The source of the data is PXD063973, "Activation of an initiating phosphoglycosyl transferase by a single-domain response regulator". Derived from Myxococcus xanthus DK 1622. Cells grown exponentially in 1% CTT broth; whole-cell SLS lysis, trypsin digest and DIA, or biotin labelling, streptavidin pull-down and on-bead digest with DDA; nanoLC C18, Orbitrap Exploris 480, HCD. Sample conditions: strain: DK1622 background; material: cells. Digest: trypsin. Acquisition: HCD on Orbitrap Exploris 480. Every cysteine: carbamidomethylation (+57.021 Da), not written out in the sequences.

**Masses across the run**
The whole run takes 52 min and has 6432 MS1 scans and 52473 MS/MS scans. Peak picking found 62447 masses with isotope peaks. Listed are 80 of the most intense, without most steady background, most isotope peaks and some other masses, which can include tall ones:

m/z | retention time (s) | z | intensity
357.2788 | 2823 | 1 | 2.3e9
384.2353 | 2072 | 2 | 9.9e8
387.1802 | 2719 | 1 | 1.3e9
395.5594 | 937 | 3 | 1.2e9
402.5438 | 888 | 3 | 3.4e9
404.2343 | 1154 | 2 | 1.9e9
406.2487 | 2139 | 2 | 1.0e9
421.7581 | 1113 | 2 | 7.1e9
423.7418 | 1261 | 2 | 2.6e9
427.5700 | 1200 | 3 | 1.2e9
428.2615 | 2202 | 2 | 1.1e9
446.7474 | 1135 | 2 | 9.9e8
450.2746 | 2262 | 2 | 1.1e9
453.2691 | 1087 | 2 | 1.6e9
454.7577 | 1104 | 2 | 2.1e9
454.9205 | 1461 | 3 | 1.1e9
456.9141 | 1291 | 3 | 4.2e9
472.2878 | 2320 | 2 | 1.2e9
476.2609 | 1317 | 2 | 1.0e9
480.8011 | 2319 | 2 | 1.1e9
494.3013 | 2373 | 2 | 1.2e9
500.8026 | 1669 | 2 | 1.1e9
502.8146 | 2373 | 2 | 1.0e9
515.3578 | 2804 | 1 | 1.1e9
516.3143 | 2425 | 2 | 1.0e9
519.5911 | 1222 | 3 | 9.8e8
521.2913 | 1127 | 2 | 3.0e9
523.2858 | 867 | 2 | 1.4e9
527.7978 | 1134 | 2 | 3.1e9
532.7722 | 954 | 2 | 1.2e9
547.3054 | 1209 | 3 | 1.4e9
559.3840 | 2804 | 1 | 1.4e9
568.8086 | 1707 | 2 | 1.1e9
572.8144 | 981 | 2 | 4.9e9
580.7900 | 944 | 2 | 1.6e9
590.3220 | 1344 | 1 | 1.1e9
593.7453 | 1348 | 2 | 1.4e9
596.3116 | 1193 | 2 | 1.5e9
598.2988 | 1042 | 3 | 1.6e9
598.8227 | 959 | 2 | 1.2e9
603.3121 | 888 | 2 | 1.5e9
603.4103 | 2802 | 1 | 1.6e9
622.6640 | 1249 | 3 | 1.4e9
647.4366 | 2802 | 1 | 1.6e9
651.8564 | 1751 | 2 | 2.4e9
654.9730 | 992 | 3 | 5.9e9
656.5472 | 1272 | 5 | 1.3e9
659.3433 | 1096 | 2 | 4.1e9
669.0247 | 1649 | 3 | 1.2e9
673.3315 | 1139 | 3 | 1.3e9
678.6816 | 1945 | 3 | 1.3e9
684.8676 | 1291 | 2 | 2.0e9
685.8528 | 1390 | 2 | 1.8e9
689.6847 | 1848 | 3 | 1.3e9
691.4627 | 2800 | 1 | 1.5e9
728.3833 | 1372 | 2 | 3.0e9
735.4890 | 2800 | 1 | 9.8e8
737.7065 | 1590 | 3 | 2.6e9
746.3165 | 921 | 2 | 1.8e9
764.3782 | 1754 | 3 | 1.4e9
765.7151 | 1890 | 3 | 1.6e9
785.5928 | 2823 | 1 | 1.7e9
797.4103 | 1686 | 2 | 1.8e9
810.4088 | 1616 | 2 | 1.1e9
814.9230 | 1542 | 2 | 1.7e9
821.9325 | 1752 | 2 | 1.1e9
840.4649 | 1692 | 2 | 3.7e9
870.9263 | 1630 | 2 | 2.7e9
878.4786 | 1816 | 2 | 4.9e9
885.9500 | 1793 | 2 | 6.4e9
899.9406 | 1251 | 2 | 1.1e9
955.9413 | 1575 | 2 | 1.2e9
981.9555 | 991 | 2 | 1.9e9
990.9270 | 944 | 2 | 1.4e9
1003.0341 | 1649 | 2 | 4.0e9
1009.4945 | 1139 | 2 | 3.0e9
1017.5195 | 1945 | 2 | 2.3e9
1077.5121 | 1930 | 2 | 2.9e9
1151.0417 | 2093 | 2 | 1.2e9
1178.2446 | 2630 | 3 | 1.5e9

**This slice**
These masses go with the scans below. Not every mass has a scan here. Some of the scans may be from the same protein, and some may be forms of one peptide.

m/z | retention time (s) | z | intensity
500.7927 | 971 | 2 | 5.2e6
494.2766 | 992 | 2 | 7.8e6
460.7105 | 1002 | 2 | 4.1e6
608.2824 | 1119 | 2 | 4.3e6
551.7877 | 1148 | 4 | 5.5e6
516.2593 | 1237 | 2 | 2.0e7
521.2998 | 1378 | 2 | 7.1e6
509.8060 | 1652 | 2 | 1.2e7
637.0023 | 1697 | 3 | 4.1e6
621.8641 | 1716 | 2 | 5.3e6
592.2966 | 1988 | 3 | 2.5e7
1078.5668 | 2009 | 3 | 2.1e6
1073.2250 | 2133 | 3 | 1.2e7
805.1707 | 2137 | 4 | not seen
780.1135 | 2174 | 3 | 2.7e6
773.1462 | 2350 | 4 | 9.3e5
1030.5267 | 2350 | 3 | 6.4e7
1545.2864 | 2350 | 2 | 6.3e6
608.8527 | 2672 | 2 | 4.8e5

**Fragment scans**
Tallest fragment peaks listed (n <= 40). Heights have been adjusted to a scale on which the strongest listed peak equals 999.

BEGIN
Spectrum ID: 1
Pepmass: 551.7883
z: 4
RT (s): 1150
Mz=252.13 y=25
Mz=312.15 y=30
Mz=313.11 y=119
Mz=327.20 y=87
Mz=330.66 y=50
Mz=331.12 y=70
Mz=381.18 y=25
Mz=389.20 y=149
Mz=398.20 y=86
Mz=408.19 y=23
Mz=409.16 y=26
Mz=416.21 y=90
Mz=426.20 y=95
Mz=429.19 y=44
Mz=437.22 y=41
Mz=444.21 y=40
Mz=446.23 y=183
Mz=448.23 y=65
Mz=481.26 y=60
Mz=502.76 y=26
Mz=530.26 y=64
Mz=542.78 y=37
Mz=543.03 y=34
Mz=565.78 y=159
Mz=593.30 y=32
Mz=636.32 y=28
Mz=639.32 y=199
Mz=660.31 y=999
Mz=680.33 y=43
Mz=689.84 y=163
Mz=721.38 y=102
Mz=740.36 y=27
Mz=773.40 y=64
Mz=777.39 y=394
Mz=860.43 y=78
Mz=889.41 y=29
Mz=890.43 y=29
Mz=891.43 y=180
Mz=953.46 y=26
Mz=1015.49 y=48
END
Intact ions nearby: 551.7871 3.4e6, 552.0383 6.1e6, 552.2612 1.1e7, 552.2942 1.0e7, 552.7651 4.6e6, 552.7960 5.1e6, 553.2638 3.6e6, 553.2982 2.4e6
Top candidate: IGKPIDTTTFAENDREGLAR (0.90)
Source protein: 1-acyl-sn-glycerol-3-phosphate acyltransferase (MXAN_3330, Q1D744)
Identified fragments:
530.26	y9^2
565.78	y10^2
639.32	y11^2
689.84	y12^2
740.36	y13^2
953.46	y17^2
Probably co-isolated: GGESIPDLCR, 2+, precursor 552.26. Ions: b4 331.12, b5 444.21, y3 448.23, y5 660.31, y6 773.40, y7 860.43

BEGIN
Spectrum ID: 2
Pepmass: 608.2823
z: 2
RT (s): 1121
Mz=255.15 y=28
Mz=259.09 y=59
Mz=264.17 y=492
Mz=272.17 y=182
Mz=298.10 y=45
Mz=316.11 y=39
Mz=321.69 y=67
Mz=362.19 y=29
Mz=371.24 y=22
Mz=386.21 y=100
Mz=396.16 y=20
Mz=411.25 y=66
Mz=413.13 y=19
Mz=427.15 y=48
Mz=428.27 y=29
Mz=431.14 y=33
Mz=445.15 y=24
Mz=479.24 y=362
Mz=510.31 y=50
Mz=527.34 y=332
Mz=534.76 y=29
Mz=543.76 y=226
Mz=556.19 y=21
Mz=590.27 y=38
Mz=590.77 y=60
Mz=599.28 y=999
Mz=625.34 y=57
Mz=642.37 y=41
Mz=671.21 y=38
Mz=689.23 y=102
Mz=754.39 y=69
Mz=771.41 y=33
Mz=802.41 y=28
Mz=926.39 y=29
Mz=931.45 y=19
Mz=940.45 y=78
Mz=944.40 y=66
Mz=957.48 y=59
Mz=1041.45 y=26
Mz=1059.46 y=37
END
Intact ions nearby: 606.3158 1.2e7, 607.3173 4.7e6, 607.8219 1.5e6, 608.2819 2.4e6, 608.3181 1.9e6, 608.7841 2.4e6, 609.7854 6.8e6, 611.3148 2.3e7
Top candidate: no peptide assigned

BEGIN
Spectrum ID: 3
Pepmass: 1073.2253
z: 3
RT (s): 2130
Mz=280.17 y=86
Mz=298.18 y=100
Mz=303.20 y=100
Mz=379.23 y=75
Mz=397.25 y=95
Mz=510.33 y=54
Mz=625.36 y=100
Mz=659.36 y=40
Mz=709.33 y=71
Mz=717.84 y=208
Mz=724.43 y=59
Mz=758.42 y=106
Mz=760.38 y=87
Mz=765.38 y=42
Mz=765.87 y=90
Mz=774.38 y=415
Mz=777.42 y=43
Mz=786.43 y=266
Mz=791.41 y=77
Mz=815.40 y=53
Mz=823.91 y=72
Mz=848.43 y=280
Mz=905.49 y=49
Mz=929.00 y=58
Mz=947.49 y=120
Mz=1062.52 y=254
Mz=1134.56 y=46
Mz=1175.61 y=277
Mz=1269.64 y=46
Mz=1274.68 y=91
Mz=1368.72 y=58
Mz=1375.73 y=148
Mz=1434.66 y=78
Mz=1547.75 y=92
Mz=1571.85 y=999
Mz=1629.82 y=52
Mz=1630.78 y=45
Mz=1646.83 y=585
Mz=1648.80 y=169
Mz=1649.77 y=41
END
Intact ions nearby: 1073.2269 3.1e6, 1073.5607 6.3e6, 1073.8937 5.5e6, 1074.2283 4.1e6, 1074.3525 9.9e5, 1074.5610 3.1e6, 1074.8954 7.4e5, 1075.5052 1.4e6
Top candidate: KIGMTQVFNDEGNLVPVTVIDVGTCQVVGK (0.99)
Source protein: Large ribosomal subunit protein uL3 (rplC, Q1D706)
Identified fragments:
303.20	y3
791.41	y7
848.43	y8
947.49	y9
1062.52	y10
1175.61	y11
1274.68	y12
1375.73	y13
1571.85	y15
786.43	y15^2
659.36	b6
758.42	b7
905.49	b8
1134.56	b10
1434.66	b13
717.84	b13^2
1547.75	b14
774.38	b14^2
1646.83	b15
823.91	b15^2
777.42	y15-18^2
709.33	b13-17^2
765.38	b14-18^2
765.87	b14-17^2
815.40	b15-17^2
280.17	internal PVT-18
298.18	internal PVT
397.25	internal VPVT
510.33	internal PVTVI
625.36	internal PVTVID

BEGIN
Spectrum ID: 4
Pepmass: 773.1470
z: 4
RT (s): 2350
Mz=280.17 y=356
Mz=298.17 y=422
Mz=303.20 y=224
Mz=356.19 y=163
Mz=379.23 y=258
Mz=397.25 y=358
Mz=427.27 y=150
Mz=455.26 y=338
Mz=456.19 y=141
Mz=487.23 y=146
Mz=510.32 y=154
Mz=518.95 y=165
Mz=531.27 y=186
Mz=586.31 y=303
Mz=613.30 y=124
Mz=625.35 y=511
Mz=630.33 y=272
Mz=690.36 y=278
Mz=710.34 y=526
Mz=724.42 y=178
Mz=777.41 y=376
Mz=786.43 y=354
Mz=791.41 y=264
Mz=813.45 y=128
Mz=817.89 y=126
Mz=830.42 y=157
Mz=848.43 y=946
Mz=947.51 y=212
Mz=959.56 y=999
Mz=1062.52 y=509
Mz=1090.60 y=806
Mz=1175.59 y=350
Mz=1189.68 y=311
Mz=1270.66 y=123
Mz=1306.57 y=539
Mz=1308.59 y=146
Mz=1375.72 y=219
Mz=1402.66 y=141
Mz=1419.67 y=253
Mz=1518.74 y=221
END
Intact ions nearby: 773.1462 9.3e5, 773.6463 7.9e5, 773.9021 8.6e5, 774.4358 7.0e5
Against scan 3, this peptide measures about 128.10 Da lighter. Shared peaks include scan 3's y3, y7, y8, y9, y10, y11, y13 and y15^2. Shifted by that mass: scan 3's b6 to 531.27 (b5 here), b7 to 630.33 (b6 here), b13 to 1306.57 (b12 here), b14 to 1419.67 (b13 here), b15 to 1518.74 (b14 here).
Top candidate: IGMTQVFNDEGNLVPVTVIDVGTCQVVGK (0.90)
Source protein: Large ribosomal subunit protein uL3 (rplC, Q1D706)
Identified fragments:
303.20	y3
690.36	y6
791.41	y7
848.43	y8
947.51	y9
1062.52	y10
1175.59	y11
1375.72	y13
786.43	y15^2
531.27	b5
630.33	b6
1306.57	b12
1419.67	b13
1518.74	b14
830.42	y8-18
777.41	y15-18^2
613.30	b6-17
1402.66	b13-17
397.25	internal VPVT

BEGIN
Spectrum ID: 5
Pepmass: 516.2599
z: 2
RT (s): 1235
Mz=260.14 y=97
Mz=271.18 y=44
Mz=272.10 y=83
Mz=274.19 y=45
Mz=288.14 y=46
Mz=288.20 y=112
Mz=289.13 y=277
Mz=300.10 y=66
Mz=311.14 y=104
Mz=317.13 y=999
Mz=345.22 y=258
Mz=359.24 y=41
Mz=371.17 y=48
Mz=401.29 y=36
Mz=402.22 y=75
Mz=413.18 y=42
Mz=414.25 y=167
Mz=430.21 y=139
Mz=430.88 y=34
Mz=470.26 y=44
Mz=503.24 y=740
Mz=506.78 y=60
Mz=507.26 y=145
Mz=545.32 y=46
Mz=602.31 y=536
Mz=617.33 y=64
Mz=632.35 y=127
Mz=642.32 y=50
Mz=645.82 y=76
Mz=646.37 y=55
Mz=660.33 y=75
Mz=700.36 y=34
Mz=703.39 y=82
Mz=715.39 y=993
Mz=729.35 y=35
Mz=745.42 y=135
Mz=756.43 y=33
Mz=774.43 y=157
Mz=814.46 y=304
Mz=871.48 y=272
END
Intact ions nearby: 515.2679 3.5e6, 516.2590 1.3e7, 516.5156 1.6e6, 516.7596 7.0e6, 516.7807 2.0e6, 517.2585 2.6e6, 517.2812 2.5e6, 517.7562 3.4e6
Top candidate: MGAGLPACRV (0.25); alternatively something unlisted (0.75)
Source protein: Tetratricopeptide repeat protein (MXAN_3374, Q1D702), if the peptide is right
Identified fragments:
274.19	y2
602.31	y5
715.39	y6
317.13	b4
430.21	b5
289.13	a4
402.22	a5
507.26	precursor-18^2

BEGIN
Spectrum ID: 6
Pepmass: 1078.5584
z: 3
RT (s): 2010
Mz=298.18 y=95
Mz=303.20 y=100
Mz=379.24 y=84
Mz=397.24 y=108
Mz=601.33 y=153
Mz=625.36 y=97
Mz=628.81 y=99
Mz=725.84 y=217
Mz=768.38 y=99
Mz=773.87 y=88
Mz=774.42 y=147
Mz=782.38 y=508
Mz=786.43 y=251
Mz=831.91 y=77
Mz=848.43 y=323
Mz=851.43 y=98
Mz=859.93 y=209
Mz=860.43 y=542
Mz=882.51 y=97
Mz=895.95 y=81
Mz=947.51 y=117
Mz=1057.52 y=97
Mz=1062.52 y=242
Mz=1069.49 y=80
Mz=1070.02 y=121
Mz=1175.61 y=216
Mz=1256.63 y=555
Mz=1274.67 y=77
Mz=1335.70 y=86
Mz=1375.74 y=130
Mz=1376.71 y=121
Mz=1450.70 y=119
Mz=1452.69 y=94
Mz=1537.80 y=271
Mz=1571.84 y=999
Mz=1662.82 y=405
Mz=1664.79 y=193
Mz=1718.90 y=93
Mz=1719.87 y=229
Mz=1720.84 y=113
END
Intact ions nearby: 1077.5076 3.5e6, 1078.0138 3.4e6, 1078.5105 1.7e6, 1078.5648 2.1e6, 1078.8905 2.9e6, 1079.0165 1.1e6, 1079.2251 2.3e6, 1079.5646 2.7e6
Relative to scan 3, this peptide measures about 16.00 Da heavier. The peaks in common include that scan's y8, y9, y10, y11, y12, y13, y15 and y15^2. Moved by the same mass, divided by the ion's charge: that scan's b7 to 774.42, b13^2 to 725.84, b14^2 to 782.38, b15 to 1662.82, b15^2 to 831.91.
Top candidate: KIGM(ox)TQVFNDEGNLVPVTVIDVGTCQVVGK (0.90)
Source protein: Large ribosomal subunit protein uL3 (rplC, Q1D706)
Identified fragments:
303.20	y3
848.43	y8
947.51	y9
1062.52	y10
1175.61	y11
1274.67	y12
1375.74	y13
1571.84	y15
786.43	y15^2
774.42	b7
725.84	b13^2
782.38	b14^2
1662.82	b15
831.91	b15^2
1335.70	y25-17^2
773.87	b14-17^2
298.18	internal PVT
397.24	internal VPVT

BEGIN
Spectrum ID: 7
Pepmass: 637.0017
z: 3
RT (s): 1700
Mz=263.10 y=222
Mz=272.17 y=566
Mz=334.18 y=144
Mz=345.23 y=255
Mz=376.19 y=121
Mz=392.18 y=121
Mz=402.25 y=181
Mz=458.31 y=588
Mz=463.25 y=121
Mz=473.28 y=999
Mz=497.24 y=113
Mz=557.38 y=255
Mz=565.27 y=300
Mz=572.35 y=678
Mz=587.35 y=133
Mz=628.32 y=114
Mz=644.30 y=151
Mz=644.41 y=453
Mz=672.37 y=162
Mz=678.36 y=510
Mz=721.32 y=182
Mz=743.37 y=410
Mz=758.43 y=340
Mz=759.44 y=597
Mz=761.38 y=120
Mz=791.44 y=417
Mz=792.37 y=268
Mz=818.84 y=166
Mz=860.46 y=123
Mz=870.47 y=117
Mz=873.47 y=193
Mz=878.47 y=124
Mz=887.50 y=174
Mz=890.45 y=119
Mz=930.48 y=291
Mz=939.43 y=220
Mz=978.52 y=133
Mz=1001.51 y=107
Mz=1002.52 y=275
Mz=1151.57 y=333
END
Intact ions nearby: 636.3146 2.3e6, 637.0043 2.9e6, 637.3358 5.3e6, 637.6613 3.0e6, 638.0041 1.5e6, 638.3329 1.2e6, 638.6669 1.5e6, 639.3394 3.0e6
Top candidate: AGAHEVLLSTGDWVAQVR (0.99)
Source protein: Oxidoreductase, zinc-binding dehydrogenase family (MXAN_6107, Q1CZD1)
Identified fragments:
402.25	y3
473.28	y4
572.35	y5
758.43	y6
873.47	y7
930.48	y8
565.27	b6
678.36	b7
791.44	b8
878.47	b9
1151.57	b12
860.46	b9-18

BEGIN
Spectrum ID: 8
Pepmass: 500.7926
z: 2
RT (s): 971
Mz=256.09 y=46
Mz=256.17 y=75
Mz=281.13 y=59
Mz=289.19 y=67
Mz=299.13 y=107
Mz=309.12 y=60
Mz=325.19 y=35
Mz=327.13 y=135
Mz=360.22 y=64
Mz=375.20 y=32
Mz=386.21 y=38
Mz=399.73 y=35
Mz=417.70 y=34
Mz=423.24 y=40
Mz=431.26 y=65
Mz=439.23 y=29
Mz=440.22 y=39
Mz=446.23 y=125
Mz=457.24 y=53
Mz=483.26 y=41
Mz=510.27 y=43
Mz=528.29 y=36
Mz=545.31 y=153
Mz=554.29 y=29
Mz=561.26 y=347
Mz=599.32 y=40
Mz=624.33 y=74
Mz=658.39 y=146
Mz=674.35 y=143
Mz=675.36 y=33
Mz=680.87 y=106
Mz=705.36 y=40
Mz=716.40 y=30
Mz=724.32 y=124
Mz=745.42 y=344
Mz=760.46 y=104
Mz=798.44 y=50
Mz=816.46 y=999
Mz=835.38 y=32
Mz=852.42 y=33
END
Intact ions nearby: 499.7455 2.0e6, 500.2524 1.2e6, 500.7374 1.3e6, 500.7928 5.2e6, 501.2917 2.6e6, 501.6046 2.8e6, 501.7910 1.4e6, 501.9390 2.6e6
Top candidate: AIASLNAAAAK (0.99)
Source protein: 1-acyl-sn-glycerol-3-phosphate acyltransferase (MXAN_3330, Q1D744)
Identified fragments:
289.19	y3
360.22	y4
431.26	y5
545.31	y6
658.39	y7
745.42	y8
816.46	y9
256.17	b3
798.44	y9-18
399.73	y9-18^2
325.19	b4-18

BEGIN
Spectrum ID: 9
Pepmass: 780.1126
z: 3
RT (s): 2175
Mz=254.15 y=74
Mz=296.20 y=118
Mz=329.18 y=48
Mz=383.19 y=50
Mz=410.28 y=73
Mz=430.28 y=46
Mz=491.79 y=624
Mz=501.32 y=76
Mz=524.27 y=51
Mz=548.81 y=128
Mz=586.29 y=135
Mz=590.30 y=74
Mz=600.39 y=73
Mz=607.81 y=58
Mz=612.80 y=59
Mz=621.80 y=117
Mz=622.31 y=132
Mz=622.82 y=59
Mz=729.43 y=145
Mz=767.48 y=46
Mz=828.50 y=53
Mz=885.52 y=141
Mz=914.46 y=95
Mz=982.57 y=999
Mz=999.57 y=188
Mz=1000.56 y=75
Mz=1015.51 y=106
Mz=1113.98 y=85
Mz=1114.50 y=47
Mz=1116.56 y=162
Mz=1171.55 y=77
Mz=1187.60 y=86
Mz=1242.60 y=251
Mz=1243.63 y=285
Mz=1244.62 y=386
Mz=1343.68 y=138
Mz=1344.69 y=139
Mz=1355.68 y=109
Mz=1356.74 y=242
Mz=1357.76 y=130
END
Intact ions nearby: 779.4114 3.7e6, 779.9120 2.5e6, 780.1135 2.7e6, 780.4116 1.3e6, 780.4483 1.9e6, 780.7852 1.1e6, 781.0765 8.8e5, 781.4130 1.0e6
Top candidate: GQYQLKPALPFIPGVEVAGVVR (0.90)
Source protein: Oxidoreductase, zinc-binding dehydrogenase family (MXAN_6107, Q1CZD1)
Identified fragments:
430.28	y4
501.32	y5
600.39	y6
729.43	y7
828.50	y8
885.52	y9
982.57	y10
491.79	y10^2
590.30	b5
999.57	b9
548.81	b10^2
254.15	internal PGV
383.19	internal PGVE
410.28	internal LKPA

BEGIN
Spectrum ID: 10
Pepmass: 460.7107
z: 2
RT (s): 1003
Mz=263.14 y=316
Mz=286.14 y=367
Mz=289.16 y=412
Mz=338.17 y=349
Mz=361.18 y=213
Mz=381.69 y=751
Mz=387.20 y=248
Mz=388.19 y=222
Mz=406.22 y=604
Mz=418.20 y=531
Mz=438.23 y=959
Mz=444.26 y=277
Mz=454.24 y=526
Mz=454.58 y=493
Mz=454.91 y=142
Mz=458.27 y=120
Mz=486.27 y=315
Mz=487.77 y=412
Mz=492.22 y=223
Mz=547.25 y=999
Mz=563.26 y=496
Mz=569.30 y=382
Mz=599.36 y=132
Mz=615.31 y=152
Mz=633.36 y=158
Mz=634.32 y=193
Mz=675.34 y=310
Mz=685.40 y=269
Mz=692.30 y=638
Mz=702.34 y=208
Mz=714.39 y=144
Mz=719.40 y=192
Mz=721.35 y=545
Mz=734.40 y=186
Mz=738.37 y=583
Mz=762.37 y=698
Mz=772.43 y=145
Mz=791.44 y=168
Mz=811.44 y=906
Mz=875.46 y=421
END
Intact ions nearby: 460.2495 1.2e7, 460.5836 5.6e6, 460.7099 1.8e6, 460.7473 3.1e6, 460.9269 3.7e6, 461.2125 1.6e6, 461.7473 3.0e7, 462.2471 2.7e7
Top candidate: DLEAMADR (0.85); alternatively something unlisted (0.15)
Source protein: Oxidoreductase, zinc-binding dehydrogenase family (MXAN_6107, Q1CZD1)
Identified fragments:
361.18	y3
492.22	y4
563.26	y5
692.30	y6

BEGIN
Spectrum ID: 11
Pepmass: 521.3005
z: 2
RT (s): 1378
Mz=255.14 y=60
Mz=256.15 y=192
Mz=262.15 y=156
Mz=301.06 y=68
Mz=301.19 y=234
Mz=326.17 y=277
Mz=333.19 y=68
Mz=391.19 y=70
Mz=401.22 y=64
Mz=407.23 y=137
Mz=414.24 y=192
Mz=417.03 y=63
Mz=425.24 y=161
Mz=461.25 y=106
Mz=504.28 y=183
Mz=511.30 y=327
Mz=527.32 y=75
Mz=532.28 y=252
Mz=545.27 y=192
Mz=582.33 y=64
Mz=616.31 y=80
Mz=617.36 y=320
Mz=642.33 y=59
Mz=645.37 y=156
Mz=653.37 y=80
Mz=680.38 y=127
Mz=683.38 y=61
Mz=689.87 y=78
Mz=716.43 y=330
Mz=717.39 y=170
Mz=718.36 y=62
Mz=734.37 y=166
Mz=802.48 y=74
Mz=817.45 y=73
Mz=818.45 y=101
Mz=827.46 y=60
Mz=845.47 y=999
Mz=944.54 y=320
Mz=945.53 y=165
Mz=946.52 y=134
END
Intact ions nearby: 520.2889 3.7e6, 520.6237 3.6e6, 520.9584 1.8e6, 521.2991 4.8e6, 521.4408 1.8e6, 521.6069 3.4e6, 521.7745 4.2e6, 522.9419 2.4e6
Top candidate: LPDVLDITR (0.70); alternatively PVEDIILSR (0.10); alternatively something unlisted (0.20)
Source protein: AB hydrolase-1 domain-containing protein (MXAN_3820, Q1D5S1), if the peptide is right
Identified fragments (first sequence):
504.28	y4
617.36	y5
716.43	y6
326.17	b3
425.24	b4
407.23	b4-18
Probably co-isolated: SLGDKIQTALAQTGR, 3+, precursor 520.29. Ions: y3 333.19, y4 461.25, y5 532.28, y6 645.37, y8 817.45

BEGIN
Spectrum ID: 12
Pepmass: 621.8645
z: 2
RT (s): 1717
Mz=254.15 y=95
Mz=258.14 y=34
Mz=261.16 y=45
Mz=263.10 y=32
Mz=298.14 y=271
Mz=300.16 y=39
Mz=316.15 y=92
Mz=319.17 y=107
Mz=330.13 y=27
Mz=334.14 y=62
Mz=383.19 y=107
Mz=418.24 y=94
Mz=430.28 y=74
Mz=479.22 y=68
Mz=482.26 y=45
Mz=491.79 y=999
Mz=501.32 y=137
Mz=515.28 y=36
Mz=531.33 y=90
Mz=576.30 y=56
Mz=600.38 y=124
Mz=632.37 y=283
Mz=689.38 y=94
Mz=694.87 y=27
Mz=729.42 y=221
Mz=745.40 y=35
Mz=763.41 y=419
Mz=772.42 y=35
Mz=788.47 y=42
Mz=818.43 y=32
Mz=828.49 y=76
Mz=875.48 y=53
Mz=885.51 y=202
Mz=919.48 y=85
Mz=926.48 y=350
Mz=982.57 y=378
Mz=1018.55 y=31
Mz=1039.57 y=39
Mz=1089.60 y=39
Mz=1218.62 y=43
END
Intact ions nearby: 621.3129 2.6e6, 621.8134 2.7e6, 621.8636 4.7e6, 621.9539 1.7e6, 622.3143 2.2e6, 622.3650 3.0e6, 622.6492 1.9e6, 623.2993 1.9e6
Against scan 9, the neutral mass is about 1095.60 Da lighter. Shared peaks include scan 9's y4, y5, y6, y7, y8, y9, y10 and y10^2.
Top candidate: FIPGVEVAGVVR (0.99)
Source protein: Oxidoreductase, zinc-binding dehydrogenase family (MXAN_6107, Q1CZD1)
Identified fragments:
430.28	y4
501.32	y5
600.38	y6
729.42	y7
828.49	y8
885.51	y9
982.57	y10
491.79	y10^2
261.16	b2
254.15	internal PGV
300.16	internal EVA
383.19	internal PGVE
482.26	internal PGVEV

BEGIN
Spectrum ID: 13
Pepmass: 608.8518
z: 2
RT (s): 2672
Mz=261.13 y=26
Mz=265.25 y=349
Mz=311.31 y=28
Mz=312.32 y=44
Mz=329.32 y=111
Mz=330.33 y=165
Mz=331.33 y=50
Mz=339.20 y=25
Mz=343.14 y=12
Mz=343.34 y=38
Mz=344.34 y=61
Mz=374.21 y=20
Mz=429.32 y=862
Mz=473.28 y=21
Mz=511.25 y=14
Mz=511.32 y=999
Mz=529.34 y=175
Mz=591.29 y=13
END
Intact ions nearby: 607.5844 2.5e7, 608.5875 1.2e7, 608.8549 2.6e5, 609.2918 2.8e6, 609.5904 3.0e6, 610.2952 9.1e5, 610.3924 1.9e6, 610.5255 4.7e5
Top candidate: no peptide assigned

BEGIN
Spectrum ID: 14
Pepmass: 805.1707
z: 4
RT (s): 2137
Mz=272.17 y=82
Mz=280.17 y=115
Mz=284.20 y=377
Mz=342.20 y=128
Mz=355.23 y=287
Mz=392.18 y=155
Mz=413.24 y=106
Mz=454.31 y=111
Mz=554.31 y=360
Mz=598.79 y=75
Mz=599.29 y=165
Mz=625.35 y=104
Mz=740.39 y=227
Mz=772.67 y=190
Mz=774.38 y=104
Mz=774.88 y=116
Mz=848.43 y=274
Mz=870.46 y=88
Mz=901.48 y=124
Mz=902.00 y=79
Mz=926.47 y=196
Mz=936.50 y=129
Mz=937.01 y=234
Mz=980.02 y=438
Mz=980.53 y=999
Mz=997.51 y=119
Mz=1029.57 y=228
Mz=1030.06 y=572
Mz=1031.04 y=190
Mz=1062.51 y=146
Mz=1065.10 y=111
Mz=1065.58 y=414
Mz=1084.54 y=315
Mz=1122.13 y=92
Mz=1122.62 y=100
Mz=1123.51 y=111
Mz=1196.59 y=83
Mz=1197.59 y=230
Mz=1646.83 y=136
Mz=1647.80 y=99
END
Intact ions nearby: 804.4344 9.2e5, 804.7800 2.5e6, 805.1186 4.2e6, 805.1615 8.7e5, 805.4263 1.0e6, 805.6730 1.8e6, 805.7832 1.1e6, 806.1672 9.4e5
Same neutral mass as scan 3, in a different charge state and at about the same time. Shared peaks include that scan's b14^2, b15, y8 and y10.
Top candidate: KIGMTQVFNDEGNLVPVTVIDVGTCQVVGK (0.60); alternatively something unlisted (0.40)
Source protein: Large ribosomal subunit protein uL3 (rplC, Q1D706), if the peptide is right
Identified fragments:
848.43	y8
1062.51	y10
774.38	b14^2
1646.83	b15
774.88	b14^2 M+1
Probably co-isolated: LVEALSAWWPNAPR, 2+, precursor 805.43. Ions: y2 272.17, b3 342.20, b4 413.24, y5 554.31, y6 740.39, y7 926.47, y9 1084.54

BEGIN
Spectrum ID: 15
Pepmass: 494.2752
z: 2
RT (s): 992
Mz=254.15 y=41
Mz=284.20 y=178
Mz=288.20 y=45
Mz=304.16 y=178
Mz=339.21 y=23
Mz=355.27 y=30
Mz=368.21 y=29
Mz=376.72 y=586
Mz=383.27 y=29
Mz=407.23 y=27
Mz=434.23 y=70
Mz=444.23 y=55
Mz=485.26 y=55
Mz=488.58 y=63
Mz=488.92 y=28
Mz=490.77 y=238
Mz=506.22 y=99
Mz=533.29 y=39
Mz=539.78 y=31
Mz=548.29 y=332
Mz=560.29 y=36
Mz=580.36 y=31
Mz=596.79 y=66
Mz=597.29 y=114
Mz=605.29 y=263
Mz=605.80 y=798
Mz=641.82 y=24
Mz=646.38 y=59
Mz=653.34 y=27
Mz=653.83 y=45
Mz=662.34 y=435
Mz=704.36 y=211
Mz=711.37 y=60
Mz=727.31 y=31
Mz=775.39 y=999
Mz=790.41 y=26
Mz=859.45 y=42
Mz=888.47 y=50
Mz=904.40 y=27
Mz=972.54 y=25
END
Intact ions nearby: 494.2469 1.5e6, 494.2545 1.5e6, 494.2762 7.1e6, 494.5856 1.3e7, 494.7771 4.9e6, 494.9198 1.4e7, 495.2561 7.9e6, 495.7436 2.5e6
Top candidate: VIAVVSDER (0.99)
Source protein: Oxidoreductase, zinc-binding dehydrogenase family (MXAN_6107, Q1CZD1)
Identified fragments:
304.16	y2
506.22	y4
605.29	y5
704.36	y6
775.39	y7
888.47	y8
284.20	b3
383.27	b4
355.27	a4

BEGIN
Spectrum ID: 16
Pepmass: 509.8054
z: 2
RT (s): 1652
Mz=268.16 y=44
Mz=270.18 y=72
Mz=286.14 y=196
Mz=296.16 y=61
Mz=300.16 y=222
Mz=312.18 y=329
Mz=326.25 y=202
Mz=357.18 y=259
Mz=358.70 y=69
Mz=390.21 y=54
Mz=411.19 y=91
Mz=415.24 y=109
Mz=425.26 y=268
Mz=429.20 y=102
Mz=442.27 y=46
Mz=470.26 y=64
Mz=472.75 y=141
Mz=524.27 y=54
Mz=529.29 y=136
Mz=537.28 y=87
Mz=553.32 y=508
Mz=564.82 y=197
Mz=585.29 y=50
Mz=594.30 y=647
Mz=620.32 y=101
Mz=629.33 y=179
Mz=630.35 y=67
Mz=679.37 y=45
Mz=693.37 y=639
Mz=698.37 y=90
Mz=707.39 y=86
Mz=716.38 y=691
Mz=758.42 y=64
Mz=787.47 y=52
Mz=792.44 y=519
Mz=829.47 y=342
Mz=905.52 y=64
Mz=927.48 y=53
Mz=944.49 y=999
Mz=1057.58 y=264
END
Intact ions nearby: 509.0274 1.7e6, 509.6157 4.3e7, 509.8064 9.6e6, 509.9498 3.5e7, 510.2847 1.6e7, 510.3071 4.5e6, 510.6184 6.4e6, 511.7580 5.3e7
Top candidate: LLVVGFASGR (0.99)
Source protein: Oxidoreductase, zinc-binding dehydrogenase family (MXAN_6107, Q1CZD1)
Identified fragments:
390.21	y4
537.28	y5
594.30	y6
693.37	y7
792.44	y8
905.52	y9
326.25	b3
787.47	b8
Probably co-isolated: LGVEAIDLYQIHR, 3+, precursor 509.62. Ions: b3 270.18, y2 312.18, y3 425.26, b5 470.26, y4 553.32, b7 698.37, y5 716.38, y6 829.47, y7 944.49, y8 1057.58

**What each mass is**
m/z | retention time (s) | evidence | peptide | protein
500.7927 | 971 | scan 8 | AIASLNAAAAK | 1-acyl-sn-glycerol-3-phosphate acyltransferase (Q1D744)
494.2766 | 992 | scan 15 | VIAVVSDER | Oxidoreductase, zinc-binding dehydrogenase family (Q1CZD1)
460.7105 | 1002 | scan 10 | DLEAMADR | Oxidoreductase, zinc-binding dehydrogenase family (Q1CZD1)
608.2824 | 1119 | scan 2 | unassigned | -
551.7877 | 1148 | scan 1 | IGKPIDTTTFAENDREGLAR | 1-acyl-sn-glycerol-3-phosphate acyltransferase (Q1D744)
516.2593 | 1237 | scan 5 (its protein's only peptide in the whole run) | MGAGLPACRV (only a guess) | Tetratricopeptide repeat protein (Q1D702), if the peptide is right (rests on one peptide)
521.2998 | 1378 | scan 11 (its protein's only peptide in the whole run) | LPDVLDITR (uncertain) | AB hydrolase-1 domain-containing protein (Q1D5S1), if the peptide is right (rests on one peptide)
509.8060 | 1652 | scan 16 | LLVVGFASGR | Oxidoreductase, zinc-binding dehydrogenase family (Q1CZD1)
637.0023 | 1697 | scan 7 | AGAHEVLLSTGDWVAQVR | Oxidoreductase, zinc-binding dehydrogenase family (Q1CZD1)
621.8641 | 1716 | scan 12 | FIPGVEVAGVVR | Oxidoreductase, zinc-binding dehydrogenase family (Q1CZD1)
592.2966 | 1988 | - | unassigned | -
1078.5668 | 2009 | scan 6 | KIGM(ox)TQVFNDEGNLVPVTVIDVGTCQVVGK | rplC
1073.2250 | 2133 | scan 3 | KIGMTQVFNDEGNLVPVTVIDVGTCQVVGK | rplC
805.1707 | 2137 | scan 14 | KIGMTQVFNDEGNLVPVTVIDVGTCQVVGK (uncertain) | rplC, if the peptide is right
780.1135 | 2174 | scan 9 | GQYQLKPALPFIPGVEVAGVVR | Oxidoreductase, zinc-binding dehydrogenase family (Q1CZD1)
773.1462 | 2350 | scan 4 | IGMTQVFNDEGNLVPVTVIDVGTCQVVGK | rplC
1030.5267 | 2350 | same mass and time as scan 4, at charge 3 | IGMTQVFNDEGNLVPVTVIDVGTCQVVGK | rplC
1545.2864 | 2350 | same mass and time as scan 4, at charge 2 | IGMTQVFNDEGNLVPVTVIDVGTCQVVGK | rplC
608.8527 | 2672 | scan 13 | unassigned | -

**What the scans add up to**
- Scans 1 and 8: 2 peptides of 1-acyl-sn-glycerol-3-phosphate acyltransferase (MXAN_3330, Q1D744). These scans cover residues 125-135 and 202-221 of its 264 residues.
- Scans 3, 4 and 6: 2 peptides of Large ribosomal subunit protein uL3 (rplC, Q1D706). These scans cover residues 8-37 of its 224 residues. Scan 14 may belong here too.
- Scans 7, 9, 10, 12, 15 and 16: 6 peptides of Oxidoreductase, zinc-binding dehydrogenase family (MXAN_6107, Q1CZD1). These scans cover residues 48-69, 166-174, 182-199, 232-241 and 279-286 of its 325 residues.